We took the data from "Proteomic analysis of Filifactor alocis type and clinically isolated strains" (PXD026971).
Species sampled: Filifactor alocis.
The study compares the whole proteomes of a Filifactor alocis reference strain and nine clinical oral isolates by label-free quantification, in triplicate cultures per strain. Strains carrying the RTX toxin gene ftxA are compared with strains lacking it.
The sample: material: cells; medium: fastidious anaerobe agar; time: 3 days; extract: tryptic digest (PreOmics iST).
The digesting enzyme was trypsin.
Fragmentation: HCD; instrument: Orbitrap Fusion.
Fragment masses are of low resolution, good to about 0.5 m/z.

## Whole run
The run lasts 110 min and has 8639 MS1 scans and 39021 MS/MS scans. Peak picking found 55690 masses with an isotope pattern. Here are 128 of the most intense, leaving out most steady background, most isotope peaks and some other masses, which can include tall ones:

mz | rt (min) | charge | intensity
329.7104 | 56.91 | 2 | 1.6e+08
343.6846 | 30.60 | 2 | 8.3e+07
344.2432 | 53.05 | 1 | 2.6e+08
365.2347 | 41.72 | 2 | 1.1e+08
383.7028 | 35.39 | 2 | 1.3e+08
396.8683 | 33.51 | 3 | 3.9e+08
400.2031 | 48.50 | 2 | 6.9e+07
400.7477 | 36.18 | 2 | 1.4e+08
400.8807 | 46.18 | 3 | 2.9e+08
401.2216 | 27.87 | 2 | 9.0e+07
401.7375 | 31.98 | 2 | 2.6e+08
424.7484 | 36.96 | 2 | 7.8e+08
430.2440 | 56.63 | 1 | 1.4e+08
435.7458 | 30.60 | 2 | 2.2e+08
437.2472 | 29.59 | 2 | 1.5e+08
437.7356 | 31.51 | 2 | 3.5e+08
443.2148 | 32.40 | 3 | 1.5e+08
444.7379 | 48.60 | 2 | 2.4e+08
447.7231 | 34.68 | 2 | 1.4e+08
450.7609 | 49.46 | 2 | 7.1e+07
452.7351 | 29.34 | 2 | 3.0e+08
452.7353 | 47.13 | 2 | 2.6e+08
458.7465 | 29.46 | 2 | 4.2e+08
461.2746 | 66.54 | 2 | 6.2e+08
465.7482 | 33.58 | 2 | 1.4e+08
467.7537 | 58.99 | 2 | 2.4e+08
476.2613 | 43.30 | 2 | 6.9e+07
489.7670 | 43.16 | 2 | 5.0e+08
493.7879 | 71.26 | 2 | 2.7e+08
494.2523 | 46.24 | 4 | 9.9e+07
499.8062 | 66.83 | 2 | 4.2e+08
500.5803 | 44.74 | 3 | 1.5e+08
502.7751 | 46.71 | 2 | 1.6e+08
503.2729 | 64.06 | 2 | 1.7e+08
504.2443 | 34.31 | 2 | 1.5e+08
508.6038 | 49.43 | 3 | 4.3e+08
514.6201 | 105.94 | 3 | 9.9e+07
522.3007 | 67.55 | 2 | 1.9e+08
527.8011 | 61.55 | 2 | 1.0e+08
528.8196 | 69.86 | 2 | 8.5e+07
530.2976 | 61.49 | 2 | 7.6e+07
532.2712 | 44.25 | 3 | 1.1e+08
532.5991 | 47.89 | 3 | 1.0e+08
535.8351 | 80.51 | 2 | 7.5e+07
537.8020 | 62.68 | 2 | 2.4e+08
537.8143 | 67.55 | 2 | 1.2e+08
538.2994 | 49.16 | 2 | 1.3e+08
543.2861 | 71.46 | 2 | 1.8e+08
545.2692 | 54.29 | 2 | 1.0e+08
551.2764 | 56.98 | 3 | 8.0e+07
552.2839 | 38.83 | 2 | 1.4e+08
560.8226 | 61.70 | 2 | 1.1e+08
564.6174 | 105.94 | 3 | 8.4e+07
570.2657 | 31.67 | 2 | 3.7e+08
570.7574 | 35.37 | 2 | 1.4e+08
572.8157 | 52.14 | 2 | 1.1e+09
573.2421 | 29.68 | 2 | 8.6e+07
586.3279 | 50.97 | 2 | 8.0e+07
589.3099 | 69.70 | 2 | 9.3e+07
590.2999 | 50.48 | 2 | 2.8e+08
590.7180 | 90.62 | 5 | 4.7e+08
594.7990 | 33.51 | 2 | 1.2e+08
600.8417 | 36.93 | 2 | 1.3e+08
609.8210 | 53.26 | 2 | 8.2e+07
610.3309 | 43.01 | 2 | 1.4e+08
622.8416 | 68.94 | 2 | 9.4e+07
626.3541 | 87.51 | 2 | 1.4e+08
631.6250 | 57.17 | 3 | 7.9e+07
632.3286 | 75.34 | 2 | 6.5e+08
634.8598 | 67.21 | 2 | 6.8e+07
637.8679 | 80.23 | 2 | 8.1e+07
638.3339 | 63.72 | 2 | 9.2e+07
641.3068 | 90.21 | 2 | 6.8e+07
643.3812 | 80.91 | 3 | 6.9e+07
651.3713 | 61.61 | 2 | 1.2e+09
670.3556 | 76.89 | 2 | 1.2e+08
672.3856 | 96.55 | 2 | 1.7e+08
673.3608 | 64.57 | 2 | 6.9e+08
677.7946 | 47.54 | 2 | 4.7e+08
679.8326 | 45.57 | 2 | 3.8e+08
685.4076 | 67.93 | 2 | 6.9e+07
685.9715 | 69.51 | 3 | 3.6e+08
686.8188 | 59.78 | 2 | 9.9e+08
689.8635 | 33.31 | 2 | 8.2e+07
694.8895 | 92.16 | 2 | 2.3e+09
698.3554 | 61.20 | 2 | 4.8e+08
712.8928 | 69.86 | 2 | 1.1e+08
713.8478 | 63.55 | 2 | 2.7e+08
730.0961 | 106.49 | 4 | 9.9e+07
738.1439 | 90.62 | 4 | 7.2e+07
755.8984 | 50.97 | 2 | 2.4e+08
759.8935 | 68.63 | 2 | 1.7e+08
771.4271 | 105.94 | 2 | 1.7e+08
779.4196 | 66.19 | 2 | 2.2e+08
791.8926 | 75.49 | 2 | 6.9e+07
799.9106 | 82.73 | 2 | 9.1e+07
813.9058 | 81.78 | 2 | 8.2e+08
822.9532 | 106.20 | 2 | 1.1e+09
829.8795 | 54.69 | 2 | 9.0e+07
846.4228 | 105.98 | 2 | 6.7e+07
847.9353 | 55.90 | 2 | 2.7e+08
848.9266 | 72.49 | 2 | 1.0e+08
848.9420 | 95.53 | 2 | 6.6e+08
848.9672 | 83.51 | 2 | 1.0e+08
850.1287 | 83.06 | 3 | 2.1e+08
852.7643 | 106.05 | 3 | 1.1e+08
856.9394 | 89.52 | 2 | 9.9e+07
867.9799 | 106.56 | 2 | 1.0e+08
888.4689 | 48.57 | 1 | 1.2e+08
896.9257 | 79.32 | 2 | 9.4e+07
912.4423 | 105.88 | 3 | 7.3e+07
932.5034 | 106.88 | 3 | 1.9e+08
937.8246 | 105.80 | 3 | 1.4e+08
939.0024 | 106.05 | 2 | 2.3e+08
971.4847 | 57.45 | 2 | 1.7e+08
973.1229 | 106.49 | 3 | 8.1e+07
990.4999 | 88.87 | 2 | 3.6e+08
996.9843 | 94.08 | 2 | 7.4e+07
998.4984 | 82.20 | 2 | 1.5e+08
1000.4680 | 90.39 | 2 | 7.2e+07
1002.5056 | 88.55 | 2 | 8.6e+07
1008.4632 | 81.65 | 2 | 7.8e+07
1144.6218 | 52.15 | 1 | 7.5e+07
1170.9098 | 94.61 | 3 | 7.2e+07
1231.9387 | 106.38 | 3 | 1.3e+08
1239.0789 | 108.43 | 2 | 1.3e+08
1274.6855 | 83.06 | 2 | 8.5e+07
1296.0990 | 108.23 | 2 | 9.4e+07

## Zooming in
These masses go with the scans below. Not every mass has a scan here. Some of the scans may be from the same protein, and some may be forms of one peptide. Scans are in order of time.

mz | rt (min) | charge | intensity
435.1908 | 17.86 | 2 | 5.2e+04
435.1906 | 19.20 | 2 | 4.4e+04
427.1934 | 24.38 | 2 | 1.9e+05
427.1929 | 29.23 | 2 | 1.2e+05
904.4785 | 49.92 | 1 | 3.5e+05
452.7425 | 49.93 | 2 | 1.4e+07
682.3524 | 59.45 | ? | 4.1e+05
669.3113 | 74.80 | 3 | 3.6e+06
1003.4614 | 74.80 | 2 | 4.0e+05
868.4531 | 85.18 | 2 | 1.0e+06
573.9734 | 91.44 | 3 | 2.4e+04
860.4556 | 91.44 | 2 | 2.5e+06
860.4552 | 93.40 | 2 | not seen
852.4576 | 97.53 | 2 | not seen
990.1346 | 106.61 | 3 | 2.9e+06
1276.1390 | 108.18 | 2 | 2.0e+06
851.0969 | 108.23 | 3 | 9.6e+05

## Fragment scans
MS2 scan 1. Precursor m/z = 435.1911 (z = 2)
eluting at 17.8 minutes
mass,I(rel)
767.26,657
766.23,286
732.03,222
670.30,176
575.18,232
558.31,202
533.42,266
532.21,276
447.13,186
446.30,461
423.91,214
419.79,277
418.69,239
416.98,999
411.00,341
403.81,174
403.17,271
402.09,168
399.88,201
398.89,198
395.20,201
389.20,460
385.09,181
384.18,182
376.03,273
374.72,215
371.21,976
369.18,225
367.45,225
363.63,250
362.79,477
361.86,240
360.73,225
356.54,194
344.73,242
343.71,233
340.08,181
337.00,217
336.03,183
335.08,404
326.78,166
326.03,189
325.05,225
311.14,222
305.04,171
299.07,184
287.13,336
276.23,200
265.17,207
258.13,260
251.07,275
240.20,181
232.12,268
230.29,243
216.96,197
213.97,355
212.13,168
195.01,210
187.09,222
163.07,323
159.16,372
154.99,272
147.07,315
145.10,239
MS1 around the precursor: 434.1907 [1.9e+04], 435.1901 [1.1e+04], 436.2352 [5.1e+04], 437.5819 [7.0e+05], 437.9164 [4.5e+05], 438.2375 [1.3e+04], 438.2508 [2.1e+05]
Ions assigned: 147.07 = y1, 258.13 = y2-H2O, 276.23 = y2, 361.86 = y6 2+, 389.20 = y3, 423.91 = b3, 446.30 = y4, 447.13 = y4 isotope, 575.18 = y5
Rank 1: M(+15.99)M(+15.99)EGIEK
Confidence in the match: 99%

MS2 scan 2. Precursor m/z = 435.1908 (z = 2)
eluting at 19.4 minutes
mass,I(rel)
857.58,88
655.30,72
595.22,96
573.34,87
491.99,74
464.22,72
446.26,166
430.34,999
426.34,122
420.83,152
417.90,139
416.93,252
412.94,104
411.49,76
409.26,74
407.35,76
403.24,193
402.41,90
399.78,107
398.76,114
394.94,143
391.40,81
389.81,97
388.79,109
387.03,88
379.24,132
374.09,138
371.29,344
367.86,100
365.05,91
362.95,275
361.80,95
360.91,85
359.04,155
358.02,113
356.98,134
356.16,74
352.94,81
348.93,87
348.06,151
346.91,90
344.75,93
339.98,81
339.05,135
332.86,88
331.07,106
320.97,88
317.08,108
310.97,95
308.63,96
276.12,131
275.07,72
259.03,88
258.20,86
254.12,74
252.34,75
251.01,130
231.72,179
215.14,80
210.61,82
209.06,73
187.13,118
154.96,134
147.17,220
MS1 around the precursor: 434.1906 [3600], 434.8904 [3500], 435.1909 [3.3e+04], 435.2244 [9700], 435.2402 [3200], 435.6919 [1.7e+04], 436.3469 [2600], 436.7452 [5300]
Same precursor as scan 1, but 2 min later. Recurring here: that scan's y1, y2, y4 and y6 2+.
Ions assigned: 147.17 = y1, 276.12 = y2, 361.80 = y6 2+, 371.29 = y3-H2O, 426.34 = parent-H2O 2+, 446.26 = y4
Rank 1: M(+15.99)M(+15.99)EGIEK
Confidence in the match: 90%

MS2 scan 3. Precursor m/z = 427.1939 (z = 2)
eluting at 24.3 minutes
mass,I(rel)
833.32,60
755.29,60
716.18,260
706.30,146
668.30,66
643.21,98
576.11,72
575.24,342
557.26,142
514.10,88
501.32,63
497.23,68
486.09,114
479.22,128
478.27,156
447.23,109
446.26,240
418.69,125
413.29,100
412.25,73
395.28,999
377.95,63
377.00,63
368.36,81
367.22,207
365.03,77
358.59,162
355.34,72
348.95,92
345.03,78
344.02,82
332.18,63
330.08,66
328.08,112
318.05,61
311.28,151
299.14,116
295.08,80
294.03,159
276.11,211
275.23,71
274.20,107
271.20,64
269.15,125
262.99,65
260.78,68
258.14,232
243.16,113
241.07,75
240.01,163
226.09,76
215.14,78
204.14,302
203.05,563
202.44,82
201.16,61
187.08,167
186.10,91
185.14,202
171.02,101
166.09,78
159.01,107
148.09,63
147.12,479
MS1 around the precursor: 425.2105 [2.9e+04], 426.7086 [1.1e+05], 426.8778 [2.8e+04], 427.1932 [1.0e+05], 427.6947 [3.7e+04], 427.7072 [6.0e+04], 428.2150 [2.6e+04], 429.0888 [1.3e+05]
Compared with scan 2, this peptide measures about 15.99 Da lighter. The peaks in common include that scan's y1, y2 and y4.
Ions assigned: 147.12 = y1, 258.14 = y2-H2O, 276.11 = y2, 446.26 = y4, 557.26 = y5-H2O, 575.24 = y5, 576.11 = y5 isotope, 706.30 = y6
Rank 1: M(+15.99)MEGIEK
Confidence in the match: 95%

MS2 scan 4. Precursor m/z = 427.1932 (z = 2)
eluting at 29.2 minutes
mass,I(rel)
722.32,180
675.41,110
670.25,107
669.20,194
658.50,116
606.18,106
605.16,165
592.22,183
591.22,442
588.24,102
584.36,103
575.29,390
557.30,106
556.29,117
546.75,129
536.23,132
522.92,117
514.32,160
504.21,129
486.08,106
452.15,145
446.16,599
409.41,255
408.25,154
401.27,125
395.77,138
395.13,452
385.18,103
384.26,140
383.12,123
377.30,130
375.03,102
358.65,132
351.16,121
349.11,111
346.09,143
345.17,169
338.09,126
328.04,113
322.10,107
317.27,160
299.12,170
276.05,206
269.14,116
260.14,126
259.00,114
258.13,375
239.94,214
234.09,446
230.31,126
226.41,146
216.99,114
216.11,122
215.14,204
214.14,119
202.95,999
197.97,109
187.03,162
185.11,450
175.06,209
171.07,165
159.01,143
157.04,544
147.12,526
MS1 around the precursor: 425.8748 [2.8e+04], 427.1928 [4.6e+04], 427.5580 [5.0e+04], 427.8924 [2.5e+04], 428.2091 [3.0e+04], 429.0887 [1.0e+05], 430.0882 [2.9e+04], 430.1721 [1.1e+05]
Same precursor as scan 3, but 5 min later. A modification may sit on another residue here, which would move the fragments between the two sites. Recurring here: that scan's y1, y2, y4 and y5.
Ions assigned: 147.12 = y1, 258.13 = y2-H2O, 276.05 = y2, 408.25 = b3, 446.16 = y4, 575.29 = y5, 722.32 = y6
Rank 1: MM(+15.99)EGIEK
Confidence in the match: 75%
Not ruled out: M(+15.99)MEGIEK - 20%
The site of the modification is ambiguous.

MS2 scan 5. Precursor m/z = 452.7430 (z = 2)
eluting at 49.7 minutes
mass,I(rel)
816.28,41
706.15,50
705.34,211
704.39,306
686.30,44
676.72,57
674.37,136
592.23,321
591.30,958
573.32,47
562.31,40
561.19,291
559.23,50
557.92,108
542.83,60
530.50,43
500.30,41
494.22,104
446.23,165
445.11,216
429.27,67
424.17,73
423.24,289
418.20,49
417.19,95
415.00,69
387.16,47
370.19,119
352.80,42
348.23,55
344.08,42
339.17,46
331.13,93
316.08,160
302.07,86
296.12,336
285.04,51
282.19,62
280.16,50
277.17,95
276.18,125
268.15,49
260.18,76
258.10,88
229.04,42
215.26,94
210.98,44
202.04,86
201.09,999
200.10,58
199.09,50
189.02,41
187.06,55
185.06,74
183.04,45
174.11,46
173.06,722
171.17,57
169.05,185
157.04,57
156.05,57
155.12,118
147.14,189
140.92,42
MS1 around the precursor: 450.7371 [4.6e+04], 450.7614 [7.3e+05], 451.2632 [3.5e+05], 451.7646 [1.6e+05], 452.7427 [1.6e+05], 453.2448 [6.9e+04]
Ions assigned: 147.14 = y1, 173.06 = a2, 183.04 = b2-H2O, 201.09 = b2, 258.10 = y2-H2O, 276.18 = y2, 296.12 = b3-H2O or y5 2+, 417.19 = y7 2+, 423.24 = y3, 424.17 = y3 isotope, 494.22 = y4, 573.32 = y5-H2O, 591.30 = y5, 592.23 = y5 isotope, 686.30 = y6-H2O, 704.39 = y6
Rank 1: AELPAFEK
Confidence in the match: 99%

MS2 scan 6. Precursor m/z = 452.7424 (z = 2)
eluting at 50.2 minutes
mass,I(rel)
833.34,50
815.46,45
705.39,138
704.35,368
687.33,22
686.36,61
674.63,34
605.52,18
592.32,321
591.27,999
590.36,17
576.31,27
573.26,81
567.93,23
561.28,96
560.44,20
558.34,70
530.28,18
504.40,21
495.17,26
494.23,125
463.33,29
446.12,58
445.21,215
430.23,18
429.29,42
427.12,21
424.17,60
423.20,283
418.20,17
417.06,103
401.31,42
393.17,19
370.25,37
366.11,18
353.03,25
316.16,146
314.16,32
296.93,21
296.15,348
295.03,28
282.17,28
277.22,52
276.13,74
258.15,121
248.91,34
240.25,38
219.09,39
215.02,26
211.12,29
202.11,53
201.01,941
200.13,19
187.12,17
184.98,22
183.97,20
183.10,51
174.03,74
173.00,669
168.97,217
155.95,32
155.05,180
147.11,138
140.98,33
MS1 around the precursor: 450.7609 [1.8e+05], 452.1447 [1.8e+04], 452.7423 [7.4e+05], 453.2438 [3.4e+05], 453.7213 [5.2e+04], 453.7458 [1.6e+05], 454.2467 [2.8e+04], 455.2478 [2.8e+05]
The same precursor as scan 5 and at about the same time. The peaks in common include that scan's b2, y1, y2, y3, y4, y5, y6 and y7 2+.
Ions assigned: 147.11 = y1, 173.00 = a2, 183.10 = b2-H2O, 201.01 = b2, 258.15 = y2-H2O, 276.13 = y2, 296.15 = b3-H2O or y5 2+, 314.16 = b3, 393.17 = b4-H2O, 417.06 = y7 2+, 423.20 = y3, 424.17 = y3 isotope, 494.23 = y4, 495.17 = y4 isotope, 573.26 = y5-H2O, 591.27 = y5, 592.32 = y5 isotope, 686.36 = y6-H2O, 704.35 = y6, 705.39 = y6 isotope, 815.46 = y7-H2O, 833.34 = y7
Rank 1: AELPAFEK
Confidence in the match: 99%

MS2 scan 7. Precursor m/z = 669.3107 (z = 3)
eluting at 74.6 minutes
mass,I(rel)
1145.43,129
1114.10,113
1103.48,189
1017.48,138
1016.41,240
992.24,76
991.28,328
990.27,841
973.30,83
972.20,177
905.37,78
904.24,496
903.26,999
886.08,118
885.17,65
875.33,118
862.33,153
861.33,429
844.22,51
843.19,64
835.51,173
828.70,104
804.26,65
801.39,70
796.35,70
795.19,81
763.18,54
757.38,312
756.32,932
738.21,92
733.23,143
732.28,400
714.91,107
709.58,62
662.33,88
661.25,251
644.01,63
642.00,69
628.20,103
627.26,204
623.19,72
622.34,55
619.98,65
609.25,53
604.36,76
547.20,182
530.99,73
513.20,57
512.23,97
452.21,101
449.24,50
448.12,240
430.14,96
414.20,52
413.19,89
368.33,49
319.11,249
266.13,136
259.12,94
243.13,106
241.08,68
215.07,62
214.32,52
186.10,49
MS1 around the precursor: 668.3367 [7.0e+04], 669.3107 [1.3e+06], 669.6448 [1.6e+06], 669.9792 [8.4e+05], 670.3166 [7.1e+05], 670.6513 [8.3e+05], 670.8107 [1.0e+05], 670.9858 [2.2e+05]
Ions assigned: 266.13 = b2, 319.11 = y3, 413.19 = b3, 430.14 = y4-H2O, 448.12 = y4, 449.24 = y4 isotope, 452.21 = b7 2+, 512.23 = b4, 547.20 = y5, 609.25 = b5-H2O, 627.26 = b5, 628.20 = b5 isotope, 661.25 = y6, 662.33 = y6 isotope, 732.28 = y7, 733.23 = y7 isotope, 738.21 = b6-H2O, 756.32 = b6, 757.38 = b6 isotope, 835.51 = b14-H2O 2+, 861.33 = y8, 862.33 = y8 isotope, 875.33 = a7, 903.26 = b7, 904.24 = b7 isotope, 990.27 = y9, 991.28 = y9 isotope, 1016.41 = b8, 1017.48 = b8 isotope, 1103.48 = y10, 1145.43 = b9
Rank 1: HQFVDEFIEEANVEGDK
Confidence in the match: 99%

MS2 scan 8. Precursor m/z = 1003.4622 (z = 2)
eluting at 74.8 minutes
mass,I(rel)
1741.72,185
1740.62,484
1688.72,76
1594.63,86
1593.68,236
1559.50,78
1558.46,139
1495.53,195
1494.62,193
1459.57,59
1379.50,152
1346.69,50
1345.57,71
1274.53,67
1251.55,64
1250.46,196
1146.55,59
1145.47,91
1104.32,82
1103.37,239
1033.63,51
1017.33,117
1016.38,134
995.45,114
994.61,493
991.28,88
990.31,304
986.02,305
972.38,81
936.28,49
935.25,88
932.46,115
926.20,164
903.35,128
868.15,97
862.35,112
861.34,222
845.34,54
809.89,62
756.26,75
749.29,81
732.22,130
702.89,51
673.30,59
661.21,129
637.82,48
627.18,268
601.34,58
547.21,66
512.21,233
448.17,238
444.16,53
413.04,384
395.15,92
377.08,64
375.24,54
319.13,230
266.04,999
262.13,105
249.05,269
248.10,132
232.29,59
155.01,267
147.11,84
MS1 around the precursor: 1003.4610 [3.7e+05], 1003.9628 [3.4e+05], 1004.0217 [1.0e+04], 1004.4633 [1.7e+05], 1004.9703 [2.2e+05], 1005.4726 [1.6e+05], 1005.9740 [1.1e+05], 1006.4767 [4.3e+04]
Same neutral mass as scan 7, at another charge and at about the same time. Shared peaks include scan 7's y3, y4, y5, y6, y7, y8, y9 and y10.
Ions assigned: 147.11 = y1, 248.10 = b2-H2O, 249.05 = b2-NH3, 262.13 = y2, 266.04 = b2, 319.13 = y3, 395.15 = b3-H2O, 413.04 = b3, 448.17 = y4, 512.21 = b4, 547.21 = y5, 627.18 = b5, 637.82 = b10 2+, 661.21 = y6, 673.30 = b11 2+, 732.22 = y7, 756.26 = b6, 861.34 = y8, 862.35 = y8 isotope, 903.35 = b7, 972.38 = y9-H2O, 990.31 = y9, 991.28 = y9 isotope, 994.61 = parent-H2O 2+, 1016.38 = b8, 1103.37 = y10, 1104.32 = y10 isotope, 1145.47 = b9, 1146.55 = b9 isotope, 1250.46 = y11, 1251.55 = y11 isotope, 1274.53 = b10, 1345.57 = b11, 1346.69 = b11 isotope, 1379.50 = y12, 1459.57 = b12, 1494.62 = y13, 1495.53 = y13 isotope, 1593.68 = y14, 1594.63 = y14 isotope, 1740.62 = y15, 1741.72 = y15 isotope
Rank 1: HQFVDEFIEEANVEGDK
Confidence in the match: 99%

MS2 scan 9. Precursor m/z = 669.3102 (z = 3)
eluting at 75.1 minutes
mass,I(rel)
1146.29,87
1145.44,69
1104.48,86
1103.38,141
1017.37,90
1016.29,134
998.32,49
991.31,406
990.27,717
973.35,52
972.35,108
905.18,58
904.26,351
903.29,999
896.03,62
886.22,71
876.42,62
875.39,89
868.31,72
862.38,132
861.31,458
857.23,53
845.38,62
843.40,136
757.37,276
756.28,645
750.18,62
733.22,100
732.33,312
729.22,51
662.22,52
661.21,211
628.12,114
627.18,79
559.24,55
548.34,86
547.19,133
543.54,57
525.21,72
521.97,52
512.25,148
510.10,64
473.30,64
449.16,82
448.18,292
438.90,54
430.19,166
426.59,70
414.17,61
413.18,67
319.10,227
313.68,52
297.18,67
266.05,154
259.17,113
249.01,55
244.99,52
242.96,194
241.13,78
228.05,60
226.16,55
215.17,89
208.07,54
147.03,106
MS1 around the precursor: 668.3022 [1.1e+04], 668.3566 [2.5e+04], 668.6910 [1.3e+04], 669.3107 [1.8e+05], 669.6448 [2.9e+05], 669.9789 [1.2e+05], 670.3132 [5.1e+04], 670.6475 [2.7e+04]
Same neutral mass as scan 8, in a different charge state and at about the same time. Shared peaks include that scan's y3, y4, y5, y6, y7, y8, y9 and y10.
Ions assigned: 147.03 = y1, 244.99 = y2-NH3, 249.01 = b2-NH3, 266.05 = b2, 319.10 = y3, 413.18 = b3, 430.19 = y4-H2O, 448.18 = y4, 449.16 = y4 isotope, 512.25 = b4, 547.19 = y5, 627.18 = b5, 661.21 = y6, 662.22 = y6 isotope, 732.33 = y7, 733.22 = y7 isotope, 756.28 = b6, 757.37 = b6 isotope, 861.31 = y8, 862.38 = y8 isotope, 875.39 = a7, 886.22 = b7-NH3, 903.29 = b7, 904.26 = b7 isotope, 972.35 = y9-H2O, 990.27 = y9, 991.31 = y9 isotope, 1016.29 = b8, 1017.37 = b8 isotope, 1103.38 = y10, 1104.48 = y10 isotope, 1145.44 = b9
Rank 1: HQFVDEFIEEANVEGDK
Confidence in the match: 99%

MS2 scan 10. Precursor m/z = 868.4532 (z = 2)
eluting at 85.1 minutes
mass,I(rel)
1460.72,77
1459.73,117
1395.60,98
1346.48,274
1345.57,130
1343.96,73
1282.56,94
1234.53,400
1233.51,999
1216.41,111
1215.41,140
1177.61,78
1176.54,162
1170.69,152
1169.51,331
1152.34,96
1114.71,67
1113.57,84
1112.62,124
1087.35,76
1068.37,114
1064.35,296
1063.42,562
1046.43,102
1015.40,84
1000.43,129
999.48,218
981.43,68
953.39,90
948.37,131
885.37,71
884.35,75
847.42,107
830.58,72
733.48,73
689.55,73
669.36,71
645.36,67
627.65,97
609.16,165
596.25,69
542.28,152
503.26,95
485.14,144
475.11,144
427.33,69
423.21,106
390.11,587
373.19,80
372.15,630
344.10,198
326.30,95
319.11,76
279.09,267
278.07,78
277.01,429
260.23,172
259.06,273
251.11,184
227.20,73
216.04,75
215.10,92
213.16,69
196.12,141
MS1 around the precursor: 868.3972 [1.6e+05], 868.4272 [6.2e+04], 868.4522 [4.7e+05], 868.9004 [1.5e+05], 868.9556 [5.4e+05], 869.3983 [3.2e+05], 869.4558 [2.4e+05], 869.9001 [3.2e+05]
Ions assigned: 259.06 = b2-H2O, 277.01 = b2, 372.15 = b3-H2O, 373.19 = b3-H2O isotope, 390.11 = b3, 475.11 = a4 or y8 2+, 485.14 = b4-H2O, 503.26 = b4, 542.28 = b5-H2O, 645.36 = a6, 733.48 = y6, 847.42 = y7, 948.37 = y8, 1046.43 = y9-NH3, 1063.42 = y9, 1064.35 = y9 isotope, 1176.54 = y10, 1177.61 = y10 isotope, 1233.51 = y11, 1234.53 = y11 isotope, 1459.73 = y13, 1460.72 = y13 isotope
Rank 1: EM(+15.99)LLGIDTNLNM(+15.99)VIK
Confidence in the match: 99%

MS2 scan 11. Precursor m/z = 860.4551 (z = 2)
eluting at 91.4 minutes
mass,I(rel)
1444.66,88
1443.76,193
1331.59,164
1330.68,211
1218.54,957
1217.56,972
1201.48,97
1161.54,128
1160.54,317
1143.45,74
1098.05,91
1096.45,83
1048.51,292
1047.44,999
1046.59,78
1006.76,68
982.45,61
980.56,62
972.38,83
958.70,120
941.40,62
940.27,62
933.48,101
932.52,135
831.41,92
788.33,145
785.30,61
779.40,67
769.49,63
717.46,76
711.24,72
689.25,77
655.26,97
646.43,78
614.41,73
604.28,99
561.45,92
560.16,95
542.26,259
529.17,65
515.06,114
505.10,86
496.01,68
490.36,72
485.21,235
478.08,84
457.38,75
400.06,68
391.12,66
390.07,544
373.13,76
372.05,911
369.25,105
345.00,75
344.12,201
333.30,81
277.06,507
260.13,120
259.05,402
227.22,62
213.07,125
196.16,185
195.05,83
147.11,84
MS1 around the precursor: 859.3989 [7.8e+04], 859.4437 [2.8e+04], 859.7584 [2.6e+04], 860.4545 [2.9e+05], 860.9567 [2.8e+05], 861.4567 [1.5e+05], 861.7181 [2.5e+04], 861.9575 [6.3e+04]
Relative to scan 10, the neutral mass is about 16.00 Da lighter. Recurring here: that scan's b2 and b3. Moved by the same mass: that scan's y6 to 717.46, y7 to 831.41, y8 to 932.52, y9 to 1047.44, y10 to 1160.54.
Ions assigned: 147.11 = y1, 259.05 = b2-H2O, 260.13 = y2, 277.06 = b2, 372.05 = b3-H2O, 373.13 = b3-H2O isotope, 390.07 = b3, 391.12 = b3 isotope, 485.21 = b4-H2O, 490.36 = y4, 542.26 = b5-H2O, 560.16 = b5, 604.28 = y5, 655.26 = b6-H2O, 717.46 = y6, 788.33 = b7, 831.41 = y7, 932.52 = y8, 933.48 = y8 isotope, 1047.44 = y9, 1048.51 = y9 isotope, 1143.45 = y10-NH3, 1160.54 = y10, 1161.54 = y10 isotope, 1217.56 = y11, 1330.68 = y12, 1331.59 = y12 isotope, 1443.76 = y13, 1444.66 = y13 isotope
Rank 1: EM(+15.99)LLGIDTNLNMVIK
Confidence in the match: 99%

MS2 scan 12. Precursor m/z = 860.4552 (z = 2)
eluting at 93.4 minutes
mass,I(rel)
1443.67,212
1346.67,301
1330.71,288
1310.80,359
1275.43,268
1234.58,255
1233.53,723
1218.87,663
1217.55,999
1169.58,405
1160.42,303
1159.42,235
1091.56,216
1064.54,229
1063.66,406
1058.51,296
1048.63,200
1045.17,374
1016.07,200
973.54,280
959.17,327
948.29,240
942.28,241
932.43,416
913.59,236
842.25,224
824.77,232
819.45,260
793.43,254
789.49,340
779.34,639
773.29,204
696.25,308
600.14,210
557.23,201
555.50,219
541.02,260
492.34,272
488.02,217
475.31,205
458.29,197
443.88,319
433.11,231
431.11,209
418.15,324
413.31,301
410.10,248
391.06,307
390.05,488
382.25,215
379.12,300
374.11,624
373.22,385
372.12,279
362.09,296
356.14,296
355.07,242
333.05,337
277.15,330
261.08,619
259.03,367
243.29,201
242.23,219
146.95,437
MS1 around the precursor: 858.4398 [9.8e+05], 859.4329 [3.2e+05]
Ions assigned: 146.95 = y1, 259.03 = b2-H2O, 277.15 = b2, 362.09 = a3, 372.12 = b3-H2O, 390.05 = b3, 932.43 = y8, 1160.42 = y10, 1217.55 = y11, 1330.71 = y12, 1443.67 = y13
Rank 1: EM(+15.99)LLGIDTNLNMVIK
Confidence in the match: 50%
Not ruled out: EMLLGIDTNLNM(+15.99)VIK - 40%
The site of the modification is ambiguous.

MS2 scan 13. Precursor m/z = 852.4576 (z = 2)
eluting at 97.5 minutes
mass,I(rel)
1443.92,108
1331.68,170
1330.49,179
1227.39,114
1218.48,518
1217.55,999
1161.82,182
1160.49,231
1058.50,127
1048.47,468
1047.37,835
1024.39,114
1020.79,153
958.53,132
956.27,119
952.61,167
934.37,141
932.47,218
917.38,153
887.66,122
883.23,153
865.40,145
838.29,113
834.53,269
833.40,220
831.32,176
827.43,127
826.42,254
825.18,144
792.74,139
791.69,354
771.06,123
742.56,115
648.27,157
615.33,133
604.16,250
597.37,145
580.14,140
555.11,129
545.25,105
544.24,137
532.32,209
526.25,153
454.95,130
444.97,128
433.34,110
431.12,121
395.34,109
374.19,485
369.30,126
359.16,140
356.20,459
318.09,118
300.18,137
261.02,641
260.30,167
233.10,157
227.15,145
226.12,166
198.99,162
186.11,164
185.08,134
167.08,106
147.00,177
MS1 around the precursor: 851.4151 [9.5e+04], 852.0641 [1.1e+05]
Against scan 11, the neutral mass is about 16.00 Da lighter. Recurring here: that scan's y5, y7, y8, y9, y10, y11, y12 and y13. Moved by the same mass: that scan's b2 to 261.02, b3 to 374.19, b5 to 544.24.
Ions assigned: 147.00 = y1, 233.10 = a2, 260.30 = y2, 261.02 = b2, 356.20 = b3-H2O, 359.16 = y3, 374.19 = b3, 526.25 = b5-H2O, 544.24 = b5, 604.16 = y5, 831.32 = y7, 932.47 = y8, 1047.37 = y9, 1048.47 = y9 isotope, 1160.49 = y10, 1217.55 = y11, 1218.48 = y11 isotope, 1330.49 = y12, 1331.68 = y12 isotope, 1443.92 = y13
Rank 1: EMLLGIDTNLNMVIK
Confidence in the match: 99%

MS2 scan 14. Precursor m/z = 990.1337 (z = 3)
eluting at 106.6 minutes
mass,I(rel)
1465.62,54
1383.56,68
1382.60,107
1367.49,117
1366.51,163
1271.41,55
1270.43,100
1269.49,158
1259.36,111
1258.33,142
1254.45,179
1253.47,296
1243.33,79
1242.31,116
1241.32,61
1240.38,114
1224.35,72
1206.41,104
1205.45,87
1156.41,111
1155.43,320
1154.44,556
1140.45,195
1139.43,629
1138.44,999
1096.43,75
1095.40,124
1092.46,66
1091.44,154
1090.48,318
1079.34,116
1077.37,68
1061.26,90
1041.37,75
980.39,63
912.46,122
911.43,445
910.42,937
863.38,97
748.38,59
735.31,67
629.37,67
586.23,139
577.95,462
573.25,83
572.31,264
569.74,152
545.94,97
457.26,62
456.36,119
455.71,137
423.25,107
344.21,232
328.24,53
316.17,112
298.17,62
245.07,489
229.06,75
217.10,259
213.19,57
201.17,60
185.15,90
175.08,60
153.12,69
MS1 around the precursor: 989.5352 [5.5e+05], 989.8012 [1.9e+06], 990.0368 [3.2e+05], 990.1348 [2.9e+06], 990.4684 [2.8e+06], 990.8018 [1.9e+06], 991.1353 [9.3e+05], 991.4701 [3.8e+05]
Ions assigned: 298.17 = b3-H2O, 316.17 = b3, 423.25 = y3, 455.71 = y7 2+, 569.74 = y9 2+, 586.23 = y4, 910.42 = y7, 911.43 = y7 isotope, 1041.37 = y8, 1077.37 = b10-H2O, 1095.40 = b10, 1096.43 = b10 isotope, 1138.44 = y9, 1139.43 = y9 isotope, 1240.38 = b11-H2O, 1241.32 = b11-H2O isotope, 1253.47 = y10, 1254.45 = y10 isotope, 1258.33 = b11, 1259.36 = b11 isotope, 1366.51 = y11, 1367.49 = y11 isotope, 1465.62 = y12
Rank 1: TTLSDM(+15.99)VDSEYPFVIDPMPNLYFTR selected as M+1
Confidence in the match: 90%
Not ruled out: TTLSDMVDSEYPFVIDPM(+15.99)PNLYFTR selected as M+1 - 10%
The site of the modification is ambiguous.

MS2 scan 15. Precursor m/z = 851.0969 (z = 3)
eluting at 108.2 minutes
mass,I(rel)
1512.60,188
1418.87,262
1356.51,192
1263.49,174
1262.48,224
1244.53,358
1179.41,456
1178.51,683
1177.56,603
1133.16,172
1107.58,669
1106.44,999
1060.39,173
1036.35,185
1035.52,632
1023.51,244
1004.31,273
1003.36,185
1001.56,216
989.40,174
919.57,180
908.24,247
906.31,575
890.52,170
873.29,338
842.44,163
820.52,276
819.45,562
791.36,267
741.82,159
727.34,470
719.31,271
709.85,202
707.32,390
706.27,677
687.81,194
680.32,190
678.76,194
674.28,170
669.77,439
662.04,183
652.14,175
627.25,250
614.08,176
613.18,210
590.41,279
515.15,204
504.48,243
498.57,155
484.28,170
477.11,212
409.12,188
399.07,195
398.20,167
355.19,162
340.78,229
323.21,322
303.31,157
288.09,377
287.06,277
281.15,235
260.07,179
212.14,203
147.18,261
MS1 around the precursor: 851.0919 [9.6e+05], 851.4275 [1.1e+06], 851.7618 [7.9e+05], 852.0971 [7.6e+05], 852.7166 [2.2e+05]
Ions assigned: 147.18 = y1, 260.07 = y2, 287.06 = b3, 303.31 = y5 2+, 515.15 = b5, 678.76 = b12-H2O 2+, 687.81 = b12 2+, 706.27 = y6, 707.32 = y6 isotope, 727.34 = b7, 819.45 = y7, 820.52 = y7 isotope, 890.52 = b8, 906.31 = y8, 1003.36 = b9, 1035.52 = y9, 1036.35 = y9 isotope, 1106.44 = y10, 1107.58 = y10 isotope, 1133.16 = y20 2+, 1177.56 = y11
Rank 1: DNGVEVLYLEELAAESLTTDELK
Confidence in the match: 99%

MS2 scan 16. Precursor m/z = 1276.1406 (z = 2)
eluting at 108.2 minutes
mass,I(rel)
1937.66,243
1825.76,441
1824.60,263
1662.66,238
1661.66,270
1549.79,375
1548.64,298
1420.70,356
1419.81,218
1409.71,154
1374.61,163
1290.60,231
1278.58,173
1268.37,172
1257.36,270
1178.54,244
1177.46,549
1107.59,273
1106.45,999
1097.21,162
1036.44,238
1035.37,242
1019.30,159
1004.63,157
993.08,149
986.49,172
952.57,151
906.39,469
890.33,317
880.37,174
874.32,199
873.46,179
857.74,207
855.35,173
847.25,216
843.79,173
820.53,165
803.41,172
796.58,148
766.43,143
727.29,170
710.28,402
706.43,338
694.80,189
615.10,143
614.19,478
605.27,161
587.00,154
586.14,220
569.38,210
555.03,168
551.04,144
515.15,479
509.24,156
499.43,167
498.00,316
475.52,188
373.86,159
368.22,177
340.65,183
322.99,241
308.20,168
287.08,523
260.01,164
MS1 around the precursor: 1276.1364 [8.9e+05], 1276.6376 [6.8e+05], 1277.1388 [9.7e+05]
The same neutral mass as scan 15, at another charge and at about the same time. Shared peaks include scan 15's b7, b8, y2, y6, y8, y9, y10 and y11.
Ions assigned: 260.01 = y2, 287.08 = b3, 498.00 = b5-NH3, 515.15 = b5, 586.14 = a6, 605.27 = y5, 614.19 = b6, 615.10 = b6 isotope, 706.43 = y6, 710.28 = b7-NH3 or y13 2+, 727.29 = b7, 890.33 = b8, 906.39 = y8, 986.49 = b9-NH3, 1035.37 = y9, 1106.45 = y10, 1107.59 = y10 isotope, 1177.46 = y11, 1178.54 = y11 isotope, 1290.60 = y12, 1374.61 = b12, 1548.64 = y14, 1661.66 = y15, 1662.66 = y15 isotope
Rank 1: DNGVEVLYLEELAAESLTTDELK
Confidence in the match: 99%

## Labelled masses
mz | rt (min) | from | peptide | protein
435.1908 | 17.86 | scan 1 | M(+15.99)M(+15.99)EGIEK | arcA
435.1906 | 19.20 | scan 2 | M(+15.99)M(+15.99)EGIEK | arcA
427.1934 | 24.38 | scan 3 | M(+15.99)MEGIEK | arcA
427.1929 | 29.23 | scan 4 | MM(+15.99)EGIEK (site uncertain) | arcA
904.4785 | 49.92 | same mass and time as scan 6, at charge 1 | AELPAFEK | arcA
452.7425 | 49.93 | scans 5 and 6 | AELPAFEK | arcA
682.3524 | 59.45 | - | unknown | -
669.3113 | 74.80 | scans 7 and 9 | HQFVDEFIEEANVEGDK | arcA
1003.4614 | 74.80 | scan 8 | HQFVDEFIEEANVEGDK | arcA
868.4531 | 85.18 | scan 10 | EM(+15.99)LLGIDTNLNM(+15.99)VIK | arcA
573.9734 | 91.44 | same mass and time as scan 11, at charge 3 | EM(+15.99)LLGIDTNLNMVIK | arcA
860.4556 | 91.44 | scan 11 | EM(+15.99)LLGIDTNLNMVIK | arcA
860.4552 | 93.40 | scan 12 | EM(+15.99)LLGIDTNLNMVIK (site uncertain) | arcA
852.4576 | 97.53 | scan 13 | EMLLGIDTNLNMVIK | arcA
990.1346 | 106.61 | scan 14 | TTLSDM(+15.99)VDSEYPFVIDPMPNLYFTR selected as M+1 (site uncertain) | arcA
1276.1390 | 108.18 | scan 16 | DNGVEVLYLEELAAESLTTDELK | arcA
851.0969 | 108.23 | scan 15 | DNGVEVLYLEELAAESLTTDELK | arcA

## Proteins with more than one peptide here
- Scans 1, 2, 3, 4, 5, 6, 7, 8, 9, 10, 11, 12, 13, 14, 15 and 16: 6 peptides of Arginine deiminase (arcA, D6GTZ4). These scans cover residues 63-102 and 109-163 of its 410 residues.